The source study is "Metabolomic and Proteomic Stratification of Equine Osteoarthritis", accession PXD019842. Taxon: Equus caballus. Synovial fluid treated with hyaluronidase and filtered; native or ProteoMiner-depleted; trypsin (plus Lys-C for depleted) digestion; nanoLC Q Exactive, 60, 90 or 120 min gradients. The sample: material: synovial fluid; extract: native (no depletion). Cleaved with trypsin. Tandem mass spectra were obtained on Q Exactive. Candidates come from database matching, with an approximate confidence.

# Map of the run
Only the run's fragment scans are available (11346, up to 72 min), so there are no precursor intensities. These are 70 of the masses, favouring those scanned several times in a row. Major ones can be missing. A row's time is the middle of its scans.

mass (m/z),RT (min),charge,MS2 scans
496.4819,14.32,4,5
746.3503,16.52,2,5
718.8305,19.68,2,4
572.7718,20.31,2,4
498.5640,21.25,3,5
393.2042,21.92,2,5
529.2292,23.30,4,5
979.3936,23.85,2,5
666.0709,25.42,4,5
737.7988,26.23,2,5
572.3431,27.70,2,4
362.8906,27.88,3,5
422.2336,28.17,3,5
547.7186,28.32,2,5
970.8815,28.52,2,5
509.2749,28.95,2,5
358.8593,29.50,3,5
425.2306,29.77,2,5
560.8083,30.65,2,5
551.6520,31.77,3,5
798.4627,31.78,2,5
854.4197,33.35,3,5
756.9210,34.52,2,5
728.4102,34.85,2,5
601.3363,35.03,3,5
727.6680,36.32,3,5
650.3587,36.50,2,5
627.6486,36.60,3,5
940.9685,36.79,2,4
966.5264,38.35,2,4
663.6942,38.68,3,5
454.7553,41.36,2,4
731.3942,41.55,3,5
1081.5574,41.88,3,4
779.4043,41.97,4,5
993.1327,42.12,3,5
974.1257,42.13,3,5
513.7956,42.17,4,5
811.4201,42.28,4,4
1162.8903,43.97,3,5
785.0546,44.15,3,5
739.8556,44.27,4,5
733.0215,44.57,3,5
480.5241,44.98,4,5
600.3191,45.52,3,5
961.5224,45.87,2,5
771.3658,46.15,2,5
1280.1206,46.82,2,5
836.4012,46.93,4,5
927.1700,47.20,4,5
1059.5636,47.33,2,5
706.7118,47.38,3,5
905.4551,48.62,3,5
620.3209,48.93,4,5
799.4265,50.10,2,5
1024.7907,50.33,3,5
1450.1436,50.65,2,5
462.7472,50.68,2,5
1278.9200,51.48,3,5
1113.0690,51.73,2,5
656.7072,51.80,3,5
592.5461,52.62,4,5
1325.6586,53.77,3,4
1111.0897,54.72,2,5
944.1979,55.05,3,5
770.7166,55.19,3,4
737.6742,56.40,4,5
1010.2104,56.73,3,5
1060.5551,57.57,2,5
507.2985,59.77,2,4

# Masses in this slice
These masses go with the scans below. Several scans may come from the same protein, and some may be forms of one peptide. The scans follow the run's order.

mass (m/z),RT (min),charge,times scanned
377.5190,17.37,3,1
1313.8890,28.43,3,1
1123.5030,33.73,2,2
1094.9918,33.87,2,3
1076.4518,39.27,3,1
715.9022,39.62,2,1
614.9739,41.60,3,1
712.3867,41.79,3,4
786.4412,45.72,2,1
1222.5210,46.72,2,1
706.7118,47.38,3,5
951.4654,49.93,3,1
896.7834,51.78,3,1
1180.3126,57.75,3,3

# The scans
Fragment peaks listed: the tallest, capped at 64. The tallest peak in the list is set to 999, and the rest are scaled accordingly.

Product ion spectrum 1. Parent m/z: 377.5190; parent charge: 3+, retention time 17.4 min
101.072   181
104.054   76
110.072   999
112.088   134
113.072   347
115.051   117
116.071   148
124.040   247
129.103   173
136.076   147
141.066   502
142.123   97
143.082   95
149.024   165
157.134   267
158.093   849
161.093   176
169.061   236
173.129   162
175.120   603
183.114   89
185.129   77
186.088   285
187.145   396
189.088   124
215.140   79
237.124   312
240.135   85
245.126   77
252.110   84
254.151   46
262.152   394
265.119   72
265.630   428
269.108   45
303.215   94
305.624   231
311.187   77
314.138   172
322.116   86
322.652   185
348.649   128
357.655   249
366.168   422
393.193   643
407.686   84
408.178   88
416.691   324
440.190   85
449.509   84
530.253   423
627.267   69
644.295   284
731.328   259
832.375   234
Annotated peaks:
- y1 +R, 175.120
- y2 +S, 262.152
- y3 +M, 393.193
- y4 +H, 530.253
- y4++, 265.630
- y5 +N, 644.295
- y5++, 322.652
- y6 +S, 731.328
- y6++, 366.168
- y7 +T, 832.375
- y7++, 416.691
- b2 +NA, 186.088
- y2-NH3, 245.126
- y5-NH3, 627.267
- y5-NH3++, 314.138
- y6-NH3++, 357.655
- y7-H2O++, 407.686
- y7-NH3++, 408.178
- b2-NH3, 169.061
- a2, 158.093
- int(AI-CO), 157.134
- int(TS-CO), 161.093
- int(AI), 185.129
- int(IT-CO), 187.145
- int(TS), 189.088
- int(IT), 215.140
- int(NH), 252.110
- int(HM), 269.108
- int(TSNH), 440.190
- M immonium, 104.054
- H immonium, 110.072
- R-NH3 immonium, 112.088
Candidates, best first:
1. NAITSNHMSR (confidence 99%)
From: Complement factor H (CFH, F6ZQ77)

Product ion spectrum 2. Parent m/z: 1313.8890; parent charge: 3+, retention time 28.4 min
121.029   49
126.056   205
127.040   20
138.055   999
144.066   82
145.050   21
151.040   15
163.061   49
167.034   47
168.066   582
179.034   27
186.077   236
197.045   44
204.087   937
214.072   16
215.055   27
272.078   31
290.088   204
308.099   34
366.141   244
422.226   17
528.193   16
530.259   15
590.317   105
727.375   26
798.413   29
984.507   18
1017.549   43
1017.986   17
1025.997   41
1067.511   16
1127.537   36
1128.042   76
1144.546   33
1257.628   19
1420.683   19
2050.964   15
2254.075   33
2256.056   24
Annotated peaks:
- y4, 422.226
- y6 +PA, 590.317
- y7 +H, 727.375
- y8 +A, 798.413
- y10 +SV, 984.507
- y11 +C[+57.0215], 1144.546
- y12 +I, 1257.628
- y13 +Y, 1420.683
- b5, 530.259
- oxonium HexNAc fragment, 138.055
- oxonium HexNAc fragment, 144.066
- oxonium HexNAc-2H2O, 168.066
- oxonium HexNAc-H2O, 186.077
- oxonium HexNAc, 204.087
- oxonium NeuGc-H2O, 290.088
- oxonium NeuGc, 308.099
- oxonium HexHexNAc, 366.141
- oxonium Hex2HexNAc, 528.193
- Y0++, 1025.997
- Y1, 2254.075
Candidates, best first:
1. SSLN[+1888.6454]QTYIC[+57.0215]SVAHPASSTK (confidence 90%)
From: Immunoglobulin heavy constant mu (IGHM, H9GZQ9)

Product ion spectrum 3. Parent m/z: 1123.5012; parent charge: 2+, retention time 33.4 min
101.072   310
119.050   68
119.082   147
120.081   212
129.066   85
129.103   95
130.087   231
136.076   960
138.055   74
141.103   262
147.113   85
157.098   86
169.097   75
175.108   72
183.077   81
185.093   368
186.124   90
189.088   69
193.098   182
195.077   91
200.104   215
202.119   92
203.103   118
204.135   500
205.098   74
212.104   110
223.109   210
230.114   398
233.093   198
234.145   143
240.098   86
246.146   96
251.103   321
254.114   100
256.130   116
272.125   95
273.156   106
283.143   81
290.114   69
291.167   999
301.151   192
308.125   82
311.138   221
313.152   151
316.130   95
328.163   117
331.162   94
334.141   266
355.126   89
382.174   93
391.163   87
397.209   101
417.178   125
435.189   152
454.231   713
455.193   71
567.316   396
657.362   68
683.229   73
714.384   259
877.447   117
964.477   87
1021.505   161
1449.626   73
Annotated peaks: no assignments
Candidates, best first: unidentified

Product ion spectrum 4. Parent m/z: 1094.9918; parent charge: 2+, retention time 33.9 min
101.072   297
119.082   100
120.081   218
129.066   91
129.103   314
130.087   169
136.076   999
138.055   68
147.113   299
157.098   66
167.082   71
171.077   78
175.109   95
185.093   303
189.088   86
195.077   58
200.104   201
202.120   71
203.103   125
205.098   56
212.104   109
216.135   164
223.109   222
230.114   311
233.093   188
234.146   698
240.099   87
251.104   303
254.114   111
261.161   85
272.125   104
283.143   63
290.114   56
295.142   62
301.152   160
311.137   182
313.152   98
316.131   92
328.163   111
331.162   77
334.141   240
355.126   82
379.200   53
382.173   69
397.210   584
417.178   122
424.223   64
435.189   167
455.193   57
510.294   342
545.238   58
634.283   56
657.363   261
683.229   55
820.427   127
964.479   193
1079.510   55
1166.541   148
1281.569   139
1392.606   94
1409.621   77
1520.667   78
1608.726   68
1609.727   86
Annotated peaks:
- y1 +K, 147.113
- y2 +S, 234.146
- y3 +Y, 397.210
- y4 +L, 510.294
- y5 +F, 657.363
- y6 +Y, 820.427
- y8 +GS, 964.479
- y9 +D, 1079.510
- y10 +S, 1166.541
- y11 +D, 1281.569
- y12 +Q, 1409.621
- y14 +AQ, 1608.726
- b2 +YS, 251.104
- y1-H2O, 129.103
- y1-NH3, 130.087
- y2-H2O, 216.135
- y3-H2O, 379.200
- y12-NH3, 1392.606
- y13-NH3, 1520.667
- b2-H2O, 233.093
- b3-H2O, 334.141
- b4-H2O, 435.189
- b6-H2O, 634.283
- a2, 223.109
- int(ST-H2O), 171.077
- int(TT-CO), 175.109
- int(TT-H2O), 185.093
- int(ST), 189.088
- int(QA), 200.104
- int(TQ-CO), 202.120
- int(TT), 203.103
- int(TQ-H2O), 212.104
- int(TQ), 230.114
- int(FL), 261.161
- int(TQA-H2O), 283.143
- int(TQA), 301.152
- int(TTQ-H2O), 313.152
- int(QAQ), 328.163
- int(TTQ), 331.162
- int(YFL), 424.223
- int(GSYF), 455.193
- Q immonium, 101.072
- F immonium, 120.081
- Y immonium, 136.076
- y14 isotope, 1609.727
Candidates, best first:
1. YSTTQAQQDSDGSYFLYSK (confidence 99%)
From: Immunoglobulin heavy constant mu (IGHM, A0A3Q2I9S7)

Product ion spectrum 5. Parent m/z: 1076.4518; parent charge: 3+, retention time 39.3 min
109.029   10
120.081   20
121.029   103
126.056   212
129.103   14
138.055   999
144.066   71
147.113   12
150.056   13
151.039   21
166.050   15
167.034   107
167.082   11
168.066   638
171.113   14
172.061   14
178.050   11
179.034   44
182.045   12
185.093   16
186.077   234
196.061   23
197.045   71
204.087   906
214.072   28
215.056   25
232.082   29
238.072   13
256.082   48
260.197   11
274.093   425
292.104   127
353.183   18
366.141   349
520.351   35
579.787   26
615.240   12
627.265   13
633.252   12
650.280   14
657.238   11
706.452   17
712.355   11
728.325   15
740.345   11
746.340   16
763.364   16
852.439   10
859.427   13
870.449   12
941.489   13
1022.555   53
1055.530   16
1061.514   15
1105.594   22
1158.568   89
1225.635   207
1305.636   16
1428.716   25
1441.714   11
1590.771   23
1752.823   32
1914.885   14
Annotated peaks:
- y1 +K, 147.113
- y2 +I, 260.197
- y4 +FL, 520.351
- y6 +SV, 706.452
- b6, 650.280
- b7 +L, 763.364
- y1-H2O, 129.103
- b6-NH3, 633.252
- b7-NH3, 746.340
- b8-NH3, 859.427
- oxonium HexNAc fragment, 138.055
- oxonium HexNAc fragment, 144.066
- oxonium HexNAc-2H2O, 168.066
- oxonium HexNAc-H2O, 186.077
- oxonium HexNAc, 204.087
- oxonium NeuAc-H2O, 274.093
- oxonium NeuAc, 292.104
- oxonium HexHexNAc, 366.141
- oxonium HexHexNAcNeuAc, 657.238
- Y0, 1022.555
- Y1, 1225.635
- Y2, 1428.716
- Y3, 1590.771
- Y4, 1752.823
- Y5, 1914.885
- F immonium, 120.081
Candidates, best first:
1. SN[+2204.7724]DSVFLIK (confidence 90%)
From: Hemopexin (HPX, F6X1I8)

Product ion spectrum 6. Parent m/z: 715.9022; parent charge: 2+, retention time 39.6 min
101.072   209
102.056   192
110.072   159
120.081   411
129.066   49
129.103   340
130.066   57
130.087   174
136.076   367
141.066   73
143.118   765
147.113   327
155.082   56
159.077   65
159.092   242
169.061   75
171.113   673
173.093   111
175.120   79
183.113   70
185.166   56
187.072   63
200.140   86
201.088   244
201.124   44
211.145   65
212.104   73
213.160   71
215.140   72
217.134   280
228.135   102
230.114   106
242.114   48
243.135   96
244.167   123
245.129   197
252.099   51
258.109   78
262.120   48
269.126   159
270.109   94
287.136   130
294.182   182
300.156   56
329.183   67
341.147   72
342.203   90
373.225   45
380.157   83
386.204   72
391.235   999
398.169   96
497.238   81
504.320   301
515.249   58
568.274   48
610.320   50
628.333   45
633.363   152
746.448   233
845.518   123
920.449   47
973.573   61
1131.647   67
Annotated peaks:
- y1 +K, 147.113
- y2 +F, 294.182
- y3 +P, 391.235
- y4 +L, 504.320
- y5 +E, 633.363
- y6 +I, 746.448
- y7 +V, 845.518
- y8 +Q, 973.573
- y10 +GT, 1131.647
- b2 +VA, 171.113
- b3 +E, 300.156
- y1-H2O, 129.103
- y1-NH3, 130.087
- y3-H2O, 373.225
- b6-H2O, 568.274
- a2, 143.118
- int(GT-H2O), 141.066
- int(GT), 159.077
- int(EG-H2O), 169.061
- int(AE-CO), 173.093
- int(VI-CO), 185.166
- int(EG), 187.072
- int(QV-CO), 200.140
- int(AE), 201.088
- int(LP), 211.145
- int(TQ-H2O), 212.104
- int(VI), 213.160
- int(IE-CO), 215.140
- int(PF-CO), 217.134
- int(QV), 228.135
- int(TQ), 230.114
- int(IE), 243.135
- int(PF), 245.129
- int(AEG), 258.109
- int(GTQ-H2O), 269.126
- int(GTQ), 287.136
- int(TQV), 329.183
- int(VIE), 342.203
- int(GTQV), 386.204
- Q immonium, 101.072
- E immonium, 102.056
- F immonium, 120.081
Candidates, best first:
1. VAEGTQVIELPFK (confidence 99%)
From: Antithrombin-III (SERPINC1, A0A9L0S3J2)

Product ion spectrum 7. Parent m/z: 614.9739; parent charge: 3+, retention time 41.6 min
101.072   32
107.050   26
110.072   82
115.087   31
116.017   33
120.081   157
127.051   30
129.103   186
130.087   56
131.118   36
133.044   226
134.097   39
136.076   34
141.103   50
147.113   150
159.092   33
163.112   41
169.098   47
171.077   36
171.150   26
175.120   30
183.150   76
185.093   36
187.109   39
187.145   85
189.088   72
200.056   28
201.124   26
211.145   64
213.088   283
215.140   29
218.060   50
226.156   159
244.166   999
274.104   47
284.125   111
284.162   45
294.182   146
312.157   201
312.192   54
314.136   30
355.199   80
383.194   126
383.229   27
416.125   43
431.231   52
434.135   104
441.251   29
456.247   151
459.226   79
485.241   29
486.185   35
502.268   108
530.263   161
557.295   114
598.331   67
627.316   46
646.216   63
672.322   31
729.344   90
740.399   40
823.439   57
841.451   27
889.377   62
Annotated peaks:
- y1 +K, 147.113
- y2 +P, 244.166
- y4 +PD, 456.247
- y5 +T, 557.295
- y6 +N[+0.9840], 672.322
- y7 +G, 729.344
- y8 +C[+57.0215], 889.377
- b2 +AP, 169.098
- b3 +D, 284.125
- b4 +V, 383.194
- b5 +F, 530.263
- b6 +P, 627.316
- b7 +L, 740.399
- b8 +T, 841.451
- y1-H2O, 129.103
- y1-NH3, 130.087
- y2-H2O, 226.156
- b8-H2O, 823.439
- a2, 141.103
- a4, 355.199
- a5, 502.268
- int(PL-CO), 183.150
- int(PD-CO), 185.093
- int(LT-CO), 187.145
- int(PL), 211.145
- int(PD), 213.088
- int(LT), 215.140
- int(C[+57.0215]G), 218.060
- int(GN[+0.9840]T), 274.104
- int(PLT-H2O), 294.182
- int(PDV), 312.157
- int(PLT), 312.192
- int(N[+0.9840]TP), 314.136
- int(C[+57.0215]GN[+0.9840]T), 434.135
- int(PDVF), 459.226
- F immonium, 120.081
- C(cam) immonium, 133.044
Candidates, best first:
1. APDVFPLTIC[+57.0215]GN[+0.9840]TPDPK (confidence 99%)
From: Immunoglobulin heavy constant mu (IGHM, H9GZQ9)

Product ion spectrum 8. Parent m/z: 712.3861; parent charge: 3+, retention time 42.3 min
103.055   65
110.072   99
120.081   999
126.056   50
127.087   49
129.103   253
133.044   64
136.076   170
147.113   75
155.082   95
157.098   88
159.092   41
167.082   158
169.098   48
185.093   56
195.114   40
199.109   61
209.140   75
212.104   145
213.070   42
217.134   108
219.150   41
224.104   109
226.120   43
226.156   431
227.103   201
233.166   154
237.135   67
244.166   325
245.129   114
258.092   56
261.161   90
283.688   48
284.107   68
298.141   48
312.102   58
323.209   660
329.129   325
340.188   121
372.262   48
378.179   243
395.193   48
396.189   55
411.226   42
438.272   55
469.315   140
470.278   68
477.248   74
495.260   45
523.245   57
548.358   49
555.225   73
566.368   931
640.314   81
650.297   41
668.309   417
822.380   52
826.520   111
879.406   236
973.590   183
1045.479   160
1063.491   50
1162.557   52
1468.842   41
Annotated peaks:
- y1 +K, 147.113
- y2 +P, 244.166
- y3 +K, 372.262
- y4 +P, 469.315
- y5 +P, 566.368
- y5++, 283.688
- y7 +IF, 826.520
- y8 +F, 973.590
- b2 +C[+57.0215]P, 258.092
- b3 +A, 329.129
- b5 +PE, 555.225
- b6 +L, 668.309
- b8 +PG, 822.380
- b9 +G, 879.406
- b11 +PS, 1063.491
- b12 +V, 1162.557
- y1-H2O, 129.103
- y2-H2O, 226.156
- b6-H2O, 650.297
- b11-H2O, 1045.479
- a1, 133.044
- a6, 640.314
- int(PG-CO), 127.087
- int(PG), 155.082
- int(PS-CO), 157.098
- int(PS-H2O), 167.082
- int(PA), 169.098
- int(PS), 185.093
- int(PP), 195.114
- int(PE-CO), 199.109
- int(PGG), 212.104
- int(FP-CO), 217.134
- int(PE), 227.103
- int(FI-CO), 233.166
- int(FP), 245.129
- int(FI), 261.161
- int(APE), 298.141
- int(PPK), 323.209
- int(PEL), 340.188
- int(PAPE), 395.193
- int(PGGPS), 396.189
- int(APEL), 411.226
- int(FPPK), 470.278
- int(PGGPSV), 495.260
- F immonium, 120.081
Candidates, best first:
1. C[+57.0215]PAPELPGGPSVFIFPPKPK (confidence 99%)
From: Immunoglobulin heavy constant mu (IGHM, H9GZQ9)

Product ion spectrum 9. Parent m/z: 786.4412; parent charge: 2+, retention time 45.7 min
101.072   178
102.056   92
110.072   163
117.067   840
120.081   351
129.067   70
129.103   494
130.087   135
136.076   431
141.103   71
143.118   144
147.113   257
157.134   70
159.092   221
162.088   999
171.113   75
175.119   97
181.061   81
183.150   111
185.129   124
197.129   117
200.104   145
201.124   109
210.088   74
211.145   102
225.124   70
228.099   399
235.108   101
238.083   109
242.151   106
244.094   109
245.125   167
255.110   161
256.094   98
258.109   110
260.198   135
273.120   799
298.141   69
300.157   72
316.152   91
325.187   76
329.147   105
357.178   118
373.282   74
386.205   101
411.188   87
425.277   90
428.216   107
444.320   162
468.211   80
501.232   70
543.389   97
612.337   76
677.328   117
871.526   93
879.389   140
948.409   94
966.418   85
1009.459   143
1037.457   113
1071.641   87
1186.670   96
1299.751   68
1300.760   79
Annotated peaks:
- y1 +K, 147.113
- y2 +L, 260.198
- y3 +L, 373.282
- y4 +A, 444.320
- y5 +V, 543.389
- y8 +AQE, 871.526
- y10 +SL, 1071.641
- y11 +D, 1186.670
- y12 +L, 1299.751
- b2 +[+57.0215]-SQ, 273.120
- b3 +L, 386.205
- b4 +D, 501.232
- y1-H2O, 129.103
- y1-NH3, 130.087
- b2-H2O, 255.110
- b2-NH3, 256.094
- a1, 117.067
- a2, 245.125
- int(LDS-H2O), 298.141
- int(EVA), 300.157
- int(LDS), 316.152
- int(AQE), 329.147
- int(QLD), 357.178
- int(AQEV), 428.216
- Q immonium, 101.072
- E immonium, 102.056
- y12 isotope, 1300.760
Candidates, best first:
1. [+57.0215]-SQLDSLAQEVALLK (confidence 70%)
From: C-type lectin domain family 3 member B (CLEC3B, A0A3Q2GT53), if the peptide is right

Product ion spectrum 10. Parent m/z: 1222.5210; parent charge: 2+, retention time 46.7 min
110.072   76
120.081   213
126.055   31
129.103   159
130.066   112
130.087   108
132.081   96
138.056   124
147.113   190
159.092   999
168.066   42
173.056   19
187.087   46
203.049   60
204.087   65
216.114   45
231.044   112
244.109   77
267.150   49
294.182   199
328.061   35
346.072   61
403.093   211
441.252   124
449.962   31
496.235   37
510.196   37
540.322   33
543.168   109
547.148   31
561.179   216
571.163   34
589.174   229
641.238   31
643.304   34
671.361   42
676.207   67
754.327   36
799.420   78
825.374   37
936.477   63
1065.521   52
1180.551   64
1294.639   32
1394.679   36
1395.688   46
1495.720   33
Annotated peaks:
- y1 +K, 147.113
- y2 +F, 294.182
- y3 +F, 441.252
- y4 +V, 540.322
- y5 +M, 671.361
- y7 +GA, 799.420
- y8 +H, 936.477
- y9 +E, 1065.521
- y10 +D, 1180.551
- y12 +TL, 1394.679
- y13 +T, 1495.720
- b2 +C[+39.9949]S, 231.044
- b3 +D, 346.072
- b4 +G, 403.093
- b5 +W, 589.174
- b6 +S, 676.207
- y1-H2O, 129.103
- y1-NH3, 130.087
- b3-H2O, 328.061
- b5-H2O, 571.163
- a2, 203.049
- a5, 561.179
- int(DG), 173.056
- int(GW-CO), 216.114
- int(GW), 244.109
- H immonium, 110.072
- F immonium, 120.081
- W immonium, 159.092
- y12 isotope, 1395.688
Candidates, best first:
1. C[+39.9949]SDGWSSDATTLDEHGAMVFFK (confidence 75%)
From: Hemopexin (HPX, F6X1I8), if the peptide is right

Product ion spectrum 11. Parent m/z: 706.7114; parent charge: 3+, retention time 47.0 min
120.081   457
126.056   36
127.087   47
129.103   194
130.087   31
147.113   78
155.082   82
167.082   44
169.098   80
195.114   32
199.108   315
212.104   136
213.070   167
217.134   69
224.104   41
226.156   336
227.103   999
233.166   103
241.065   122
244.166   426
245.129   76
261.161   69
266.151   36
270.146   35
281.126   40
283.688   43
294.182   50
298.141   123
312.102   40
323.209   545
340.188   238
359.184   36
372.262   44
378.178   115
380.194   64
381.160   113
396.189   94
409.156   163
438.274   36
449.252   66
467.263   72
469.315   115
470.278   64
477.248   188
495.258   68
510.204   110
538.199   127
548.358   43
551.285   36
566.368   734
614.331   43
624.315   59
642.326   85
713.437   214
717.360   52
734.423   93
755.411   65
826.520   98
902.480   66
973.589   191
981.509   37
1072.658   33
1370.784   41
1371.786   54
Relative to scan 8, the neutral mass is about 17.02 Da lighter. The peaks in common include scan 8's y1, y2, y3, y4, y5, y5++, y7 and y8. Moved by the same mass: scan 8's b2 to 241.065, b3 to 312.102, b5 to 538.199.
Annotated peaks:
- y1 +K, 147.113
- y2 +P, 244.166
- y3 +K, 372.262
- y4 +P, 469.315
- y5 +P, 566.368
- y5++, 283.688
- y6 +F, 713.437
- y7 +I, 826.520
- y8 +F, 973.589
- y9 +V, 1072.658
- y13, 1370.784
- y14++ +P, 734.423
- b2 +C[+39.9949]P, 241.065
- b3 +A, 312.102
- b4 +P, 409.156
- b5 +E, 538.199
- y1-H2O, 129.103
- y1-NH3, 130.087
- y2-H2O, 226.156
- a2, 213.070
- a4, 381.160
- a5, 510.204
- int(PGG), 212.104
- int(PAP), 266.151
- int(APE), 298.141
- int(PPK), 323.209
- int(PEL), 340.188
- int(PGGPS), 396.189
- int(FPPK), 470.278
- int(PGGPSV), 495.258
- int(PELPGG), 551.285
- F immonium, 120.081
- y13 isotope, 1371.786
Candidates, best first:
1. C[+39.9949]PAPELPGGPSVFIFPPKPK (confidence 75%)
From: Immunoglobulin heavy constant mu (IGHM, H9GZQ9), if the peptide is right

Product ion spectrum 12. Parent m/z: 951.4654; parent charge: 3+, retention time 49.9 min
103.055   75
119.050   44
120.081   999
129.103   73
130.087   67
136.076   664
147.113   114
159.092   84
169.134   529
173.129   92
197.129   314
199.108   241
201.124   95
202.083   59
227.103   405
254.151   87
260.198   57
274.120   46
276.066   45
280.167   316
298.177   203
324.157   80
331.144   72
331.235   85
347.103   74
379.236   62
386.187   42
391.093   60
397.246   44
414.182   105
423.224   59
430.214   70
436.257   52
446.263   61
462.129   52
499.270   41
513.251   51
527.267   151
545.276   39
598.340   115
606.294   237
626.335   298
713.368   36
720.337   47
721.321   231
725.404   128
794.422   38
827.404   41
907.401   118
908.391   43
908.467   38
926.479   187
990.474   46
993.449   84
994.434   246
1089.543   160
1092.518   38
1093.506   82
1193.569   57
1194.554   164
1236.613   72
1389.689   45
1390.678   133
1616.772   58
Annotated peaks:
- y1 +K, 147.113
- y2 +L, 260.198
- y3 +A, 331.235
- y4 +D, 446.263
- y5 +C[+57.0215], 606.294
- y6 +N[+0.9840], 721.321
- y7 +W, 907.401
- y8 +S, 994.434
- y9 +V, 1093.506
- y10 +T, 1194.554
- y12 +PV, 1390.678
- y14 +PE, 1616.772
- b2 +VP, 197.129
- b5 +VGC[+57.0215], 513.251
- b6 +L, 626.335
- b7 +V, 725.404
- b9 +SN, 926.479
- b10 +Y, 1089.543
- b11 +F, 1236.613
- y1-H2O, 129.103
- y1-NH3, 130.087
- b8-H2O, 794.422
- b9-H2O, 908.467
- a2, 169.134
- a6, 598.340
- int(VT-CO), 173.129
- int(PE-CO), 199.108
- int(VT), 201.124
- int(SN), 202.083
- int(PE), 227.103
- int(PVG), 254.151
- int(SW), 274.120
- int(N[+0.9840]C[+57.0215]), 276.066
- int(PVT-H2O), 280.167
- int(PVT), 298.177
- int(PEP), 324.157
- int(GC[+57.0215]L), 331.144
- int(C[+57.0215]DA), 347.103
- int(N[+0.9840]C[+57.0215]D), 391.093
- int(PVTV), 397.246
- int(PVGC[+57.0215]), 414.182
- int(PEPV), 423.224
- int(VGC[+57.0215]L), 430.214
- int(N[+0.9840]C[+57.0215]DA), 462.129
- int(PVGC[+57.0215]L), 527.267
- F immonium, 120.081
- Y immonium, 136.076
- W immonium, 159.092
Candidates, best first:
1. VPVGC[+57.0215]LVSNYFPEPVTVSWN[+0.9840]C[+57.0215]DALK (confidence 98%)
From: Immunoglobulin heavy constant mu (IGHM, H9GZQ9)

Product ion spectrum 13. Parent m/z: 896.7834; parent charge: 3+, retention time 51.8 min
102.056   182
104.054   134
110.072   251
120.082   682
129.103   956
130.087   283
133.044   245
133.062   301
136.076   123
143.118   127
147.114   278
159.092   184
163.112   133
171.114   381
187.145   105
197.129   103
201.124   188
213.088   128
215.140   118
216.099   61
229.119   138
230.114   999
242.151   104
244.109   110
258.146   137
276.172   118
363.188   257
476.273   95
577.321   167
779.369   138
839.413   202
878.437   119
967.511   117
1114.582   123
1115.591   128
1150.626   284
Annotated peaks:
- y1 +K, 147.114
- y3 +SE, 363.188
- y4 +I, 476.273
- y5 +T, 577.321
- y7 +FD, 839.413
- y8 +K, 967.511
- y9 +F, 1114.582
- b2 +LG, 171.114
- b3 +A, 242.151
- y1-H2O, 129.103
- y1-NH3, 130.087
- y2-H2O, 258.146
- b14-NH3++, 779.369
- a2, 143.118
- E immonium, 102.056
- M immonium, 104.054
- F immonium, 120.082
- C(cam) immonium, 133.044
- y9 isotope, 1115.591
Candidates, best first:
1. LGAC[+57.0215]DNTLKELMEVFKFDTISEK (confidence 90%)
From: Antithrombin-III (SERPINC1, A0A9L0S3J2)

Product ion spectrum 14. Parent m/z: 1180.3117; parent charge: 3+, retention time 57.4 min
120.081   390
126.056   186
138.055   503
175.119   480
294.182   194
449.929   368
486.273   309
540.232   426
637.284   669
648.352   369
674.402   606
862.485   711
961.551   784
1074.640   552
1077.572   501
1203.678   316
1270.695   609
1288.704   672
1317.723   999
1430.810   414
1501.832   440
Annotated peaks:
- y1 +R, 175.119
- y5, 648.352
- y7 +TL, 862.485
- y8 +V, 961.551
- y9 +L, 1074.640
- y10 +E, 1203.678
- y11 +N, 1317.723
- y12 +L, 1430.810
- y13 +A, 1501.832
- y19++, 1077.572
- b11, 1288.704
- b11-H2O, 1270.695
- int(PLFQ), 486.273
- int(PPSEE), 540.232
- int(PPPSEE), 637.284
- int(PQVHVL), 674.402
- F immonium, 120.081
Candidates, best first:
1. EPLFQPQVHVLPPPSEELALNELVTLTC[+57.0215]LVR (confidence 90%)
From: Ig-like domain-containing protein (A0A9L0SDG9)

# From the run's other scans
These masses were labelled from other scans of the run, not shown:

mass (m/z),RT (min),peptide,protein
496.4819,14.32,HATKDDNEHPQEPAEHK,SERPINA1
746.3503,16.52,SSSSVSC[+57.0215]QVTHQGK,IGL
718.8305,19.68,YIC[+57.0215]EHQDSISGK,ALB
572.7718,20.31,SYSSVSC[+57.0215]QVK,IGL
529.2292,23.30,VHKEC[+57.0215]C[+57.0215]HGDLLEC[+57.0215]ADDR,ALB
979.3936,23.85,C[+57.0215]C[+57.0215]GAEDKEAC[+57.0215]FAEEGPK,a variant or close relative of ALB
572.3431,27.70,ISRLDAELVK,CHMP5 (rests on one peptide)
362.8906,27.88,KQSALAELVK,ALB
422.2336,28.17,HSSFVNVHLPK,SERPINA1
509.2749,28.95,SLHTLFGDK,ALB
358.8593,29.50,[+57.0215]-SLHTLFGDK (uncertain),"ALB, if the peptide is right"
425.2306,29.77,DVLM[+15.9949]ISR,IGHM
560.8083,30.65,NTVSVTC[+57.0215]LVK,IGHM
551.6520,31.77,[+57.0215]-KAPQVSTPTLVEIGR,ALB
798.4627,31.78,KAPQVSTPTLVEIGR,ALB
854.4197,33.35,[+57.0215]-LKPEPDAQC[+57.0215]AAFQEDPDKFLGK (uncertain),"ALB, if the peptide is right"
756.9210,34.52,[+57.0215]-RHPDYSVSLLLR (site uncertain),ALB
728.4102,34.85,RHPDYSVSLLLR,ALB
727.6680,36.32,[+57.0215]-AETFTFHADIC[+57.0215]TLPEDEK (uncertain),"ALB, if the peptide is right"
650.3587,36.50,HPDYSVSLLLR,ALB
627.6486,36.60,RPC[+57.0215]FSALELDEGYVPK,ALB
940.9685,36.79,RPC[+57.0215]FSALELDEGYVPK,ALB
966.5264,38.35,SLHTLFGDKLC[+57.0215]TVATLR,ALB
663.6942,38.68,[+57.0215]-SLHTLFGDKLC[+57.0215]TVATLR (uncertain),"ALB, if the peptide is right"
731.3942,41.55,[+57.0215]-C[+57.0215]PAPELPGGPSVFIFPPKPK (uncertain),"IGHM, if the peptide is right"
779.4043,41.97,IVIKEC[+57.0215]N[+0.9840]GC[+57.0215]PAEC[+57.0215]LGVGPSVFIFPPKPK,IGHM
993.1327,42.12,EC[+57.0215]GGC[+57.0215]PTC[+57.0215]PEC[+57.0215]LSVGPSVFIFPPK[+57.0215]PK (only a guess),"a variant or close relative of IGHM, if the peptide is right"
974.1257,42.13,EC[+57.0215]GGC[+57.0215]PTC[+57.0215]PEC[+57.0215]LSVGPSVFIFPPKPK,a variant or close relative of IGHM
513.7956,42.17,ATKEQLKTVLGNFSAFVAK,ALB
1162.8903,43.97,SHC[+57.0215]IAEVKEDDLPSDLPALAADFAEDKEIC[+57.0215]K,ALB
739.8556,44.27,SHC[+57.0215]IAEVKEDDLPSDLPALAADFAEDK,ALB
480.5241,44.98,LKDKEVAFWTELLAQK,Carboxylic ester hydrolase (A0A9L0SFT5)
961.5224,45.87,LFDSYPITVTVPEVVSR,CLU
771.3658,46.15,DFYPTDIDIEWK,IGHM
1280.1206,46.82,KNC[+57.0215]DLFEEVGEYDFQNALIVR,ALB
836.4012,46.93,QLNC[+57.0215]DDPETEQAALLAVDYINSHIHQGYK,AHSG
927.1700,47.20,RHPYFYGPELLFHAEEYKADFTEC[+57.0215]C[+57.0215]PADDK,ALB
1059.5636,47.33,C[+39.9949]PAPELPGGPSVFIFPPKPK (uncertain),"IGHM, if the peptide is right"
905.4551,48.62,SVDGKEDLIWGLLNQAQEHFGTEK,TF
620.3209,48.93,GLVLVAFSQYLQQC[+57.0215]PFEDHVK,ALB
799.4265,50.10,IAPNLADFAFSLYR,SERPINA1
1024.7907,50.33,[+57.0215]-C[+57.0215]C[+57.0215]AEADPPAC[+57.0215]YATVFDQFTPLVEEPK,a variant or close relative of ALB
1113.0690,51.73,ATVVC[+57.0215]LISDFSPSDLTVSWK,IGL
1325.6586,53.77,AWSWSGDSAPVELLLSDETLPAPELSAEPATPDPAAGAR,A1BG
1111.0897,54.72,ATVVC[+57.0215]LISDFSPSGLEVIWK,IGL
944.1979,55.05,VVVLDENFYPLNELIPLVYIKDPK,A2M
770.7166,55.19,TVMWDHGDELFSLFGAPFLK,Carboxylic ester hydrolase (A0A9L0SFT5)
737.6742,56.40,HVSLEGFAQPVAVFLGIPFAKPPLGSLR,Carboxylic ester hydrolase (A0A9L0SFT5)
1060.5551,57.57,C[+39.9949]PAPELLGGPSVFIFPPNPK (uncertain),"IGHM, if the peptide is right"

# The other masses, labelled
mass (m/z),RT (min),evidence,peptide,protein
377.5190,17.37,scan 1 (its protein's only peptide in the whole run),NAITSNHMSR,CFH (rests on one peptide)
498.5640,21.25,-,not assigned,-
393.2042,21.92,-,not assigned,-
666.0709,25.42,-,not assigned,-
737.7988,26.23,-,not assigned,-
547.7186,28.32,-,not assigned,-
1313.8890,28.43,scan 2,SSLN[+1888.6454]QTYIC[+57.0215]SVAHPASSTK,IGHM
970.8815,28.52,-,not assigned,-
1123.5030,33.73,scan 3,not assigned,-
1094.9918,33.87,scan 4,YSTTQAQQDSDGSYFLYSK,IGHM
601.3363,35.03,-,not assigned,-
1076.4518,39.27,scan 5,SN[+2204.7724]DSVFLIK,HPX
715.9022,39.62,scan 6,VAEGTQVIELPFK,SERPINC1
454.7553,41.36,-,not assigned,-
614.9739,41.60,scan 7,APDVFPLTIC[+57.0215]GN[+0.9840]TPDPK,IGHM
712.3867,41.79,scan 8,C[+57.0215]PAPELPGGPSVFIFPPKPK,IGHM
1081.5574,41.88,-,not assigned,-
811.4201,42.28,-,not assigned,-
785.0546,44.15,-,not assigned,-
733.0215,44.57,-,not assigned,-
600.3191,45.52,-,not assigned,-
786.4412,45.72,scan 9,[+57.0215]-SQLDSLAQEVALLK (uncertain),"CLEC3B, if the peptide is right"
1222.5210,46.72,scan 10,C[+39.9949]SDGWSSDATTLDEHGAMVFFK (uncertain),"HPX, if the peptide is right"
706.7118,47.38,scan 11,C[+39.9949]PAPELPGGPSVFIFPPKPK (uncertain),"IGHM, if the peptide is right"
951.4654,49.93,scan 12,VPVGC[+57.0215]LVSNYFPEPVTVSWN[+0.9840]C[+57.0215]DALK,IGHM
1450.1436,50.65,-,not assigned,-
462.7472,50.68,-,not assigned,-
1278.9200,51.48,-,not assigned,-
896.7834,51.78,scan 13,LGAC[+57.0215]DNTLKELMEVFKFDTISEK,SERPINC1
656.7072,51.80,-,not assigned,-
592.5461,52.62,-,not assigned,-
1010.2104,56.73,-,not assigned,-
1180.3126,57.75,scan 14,EPLFQPQVHVLPPPSEELALNELVTLTC[+57.0215]LVR,Ig-like domain-containing protein (A0A9L0SDG9)
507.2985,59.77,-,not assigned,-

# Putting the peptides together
- Scans 2, 7, 8 and 12: 4 peptides of Immunoglobulin heavy constant mu (IGHM, H9GZQ9). These scans cover residues 135-176, 203-221 and 236-255 of its 525 residues. Scan 11 may belong here too.
- Scans 6 and 13: 2 peptides of Antithrombin-III (SERPINC1, A0A9L0S3J2). These scans cover residues 186-208 and 357-369 of its 524 residues.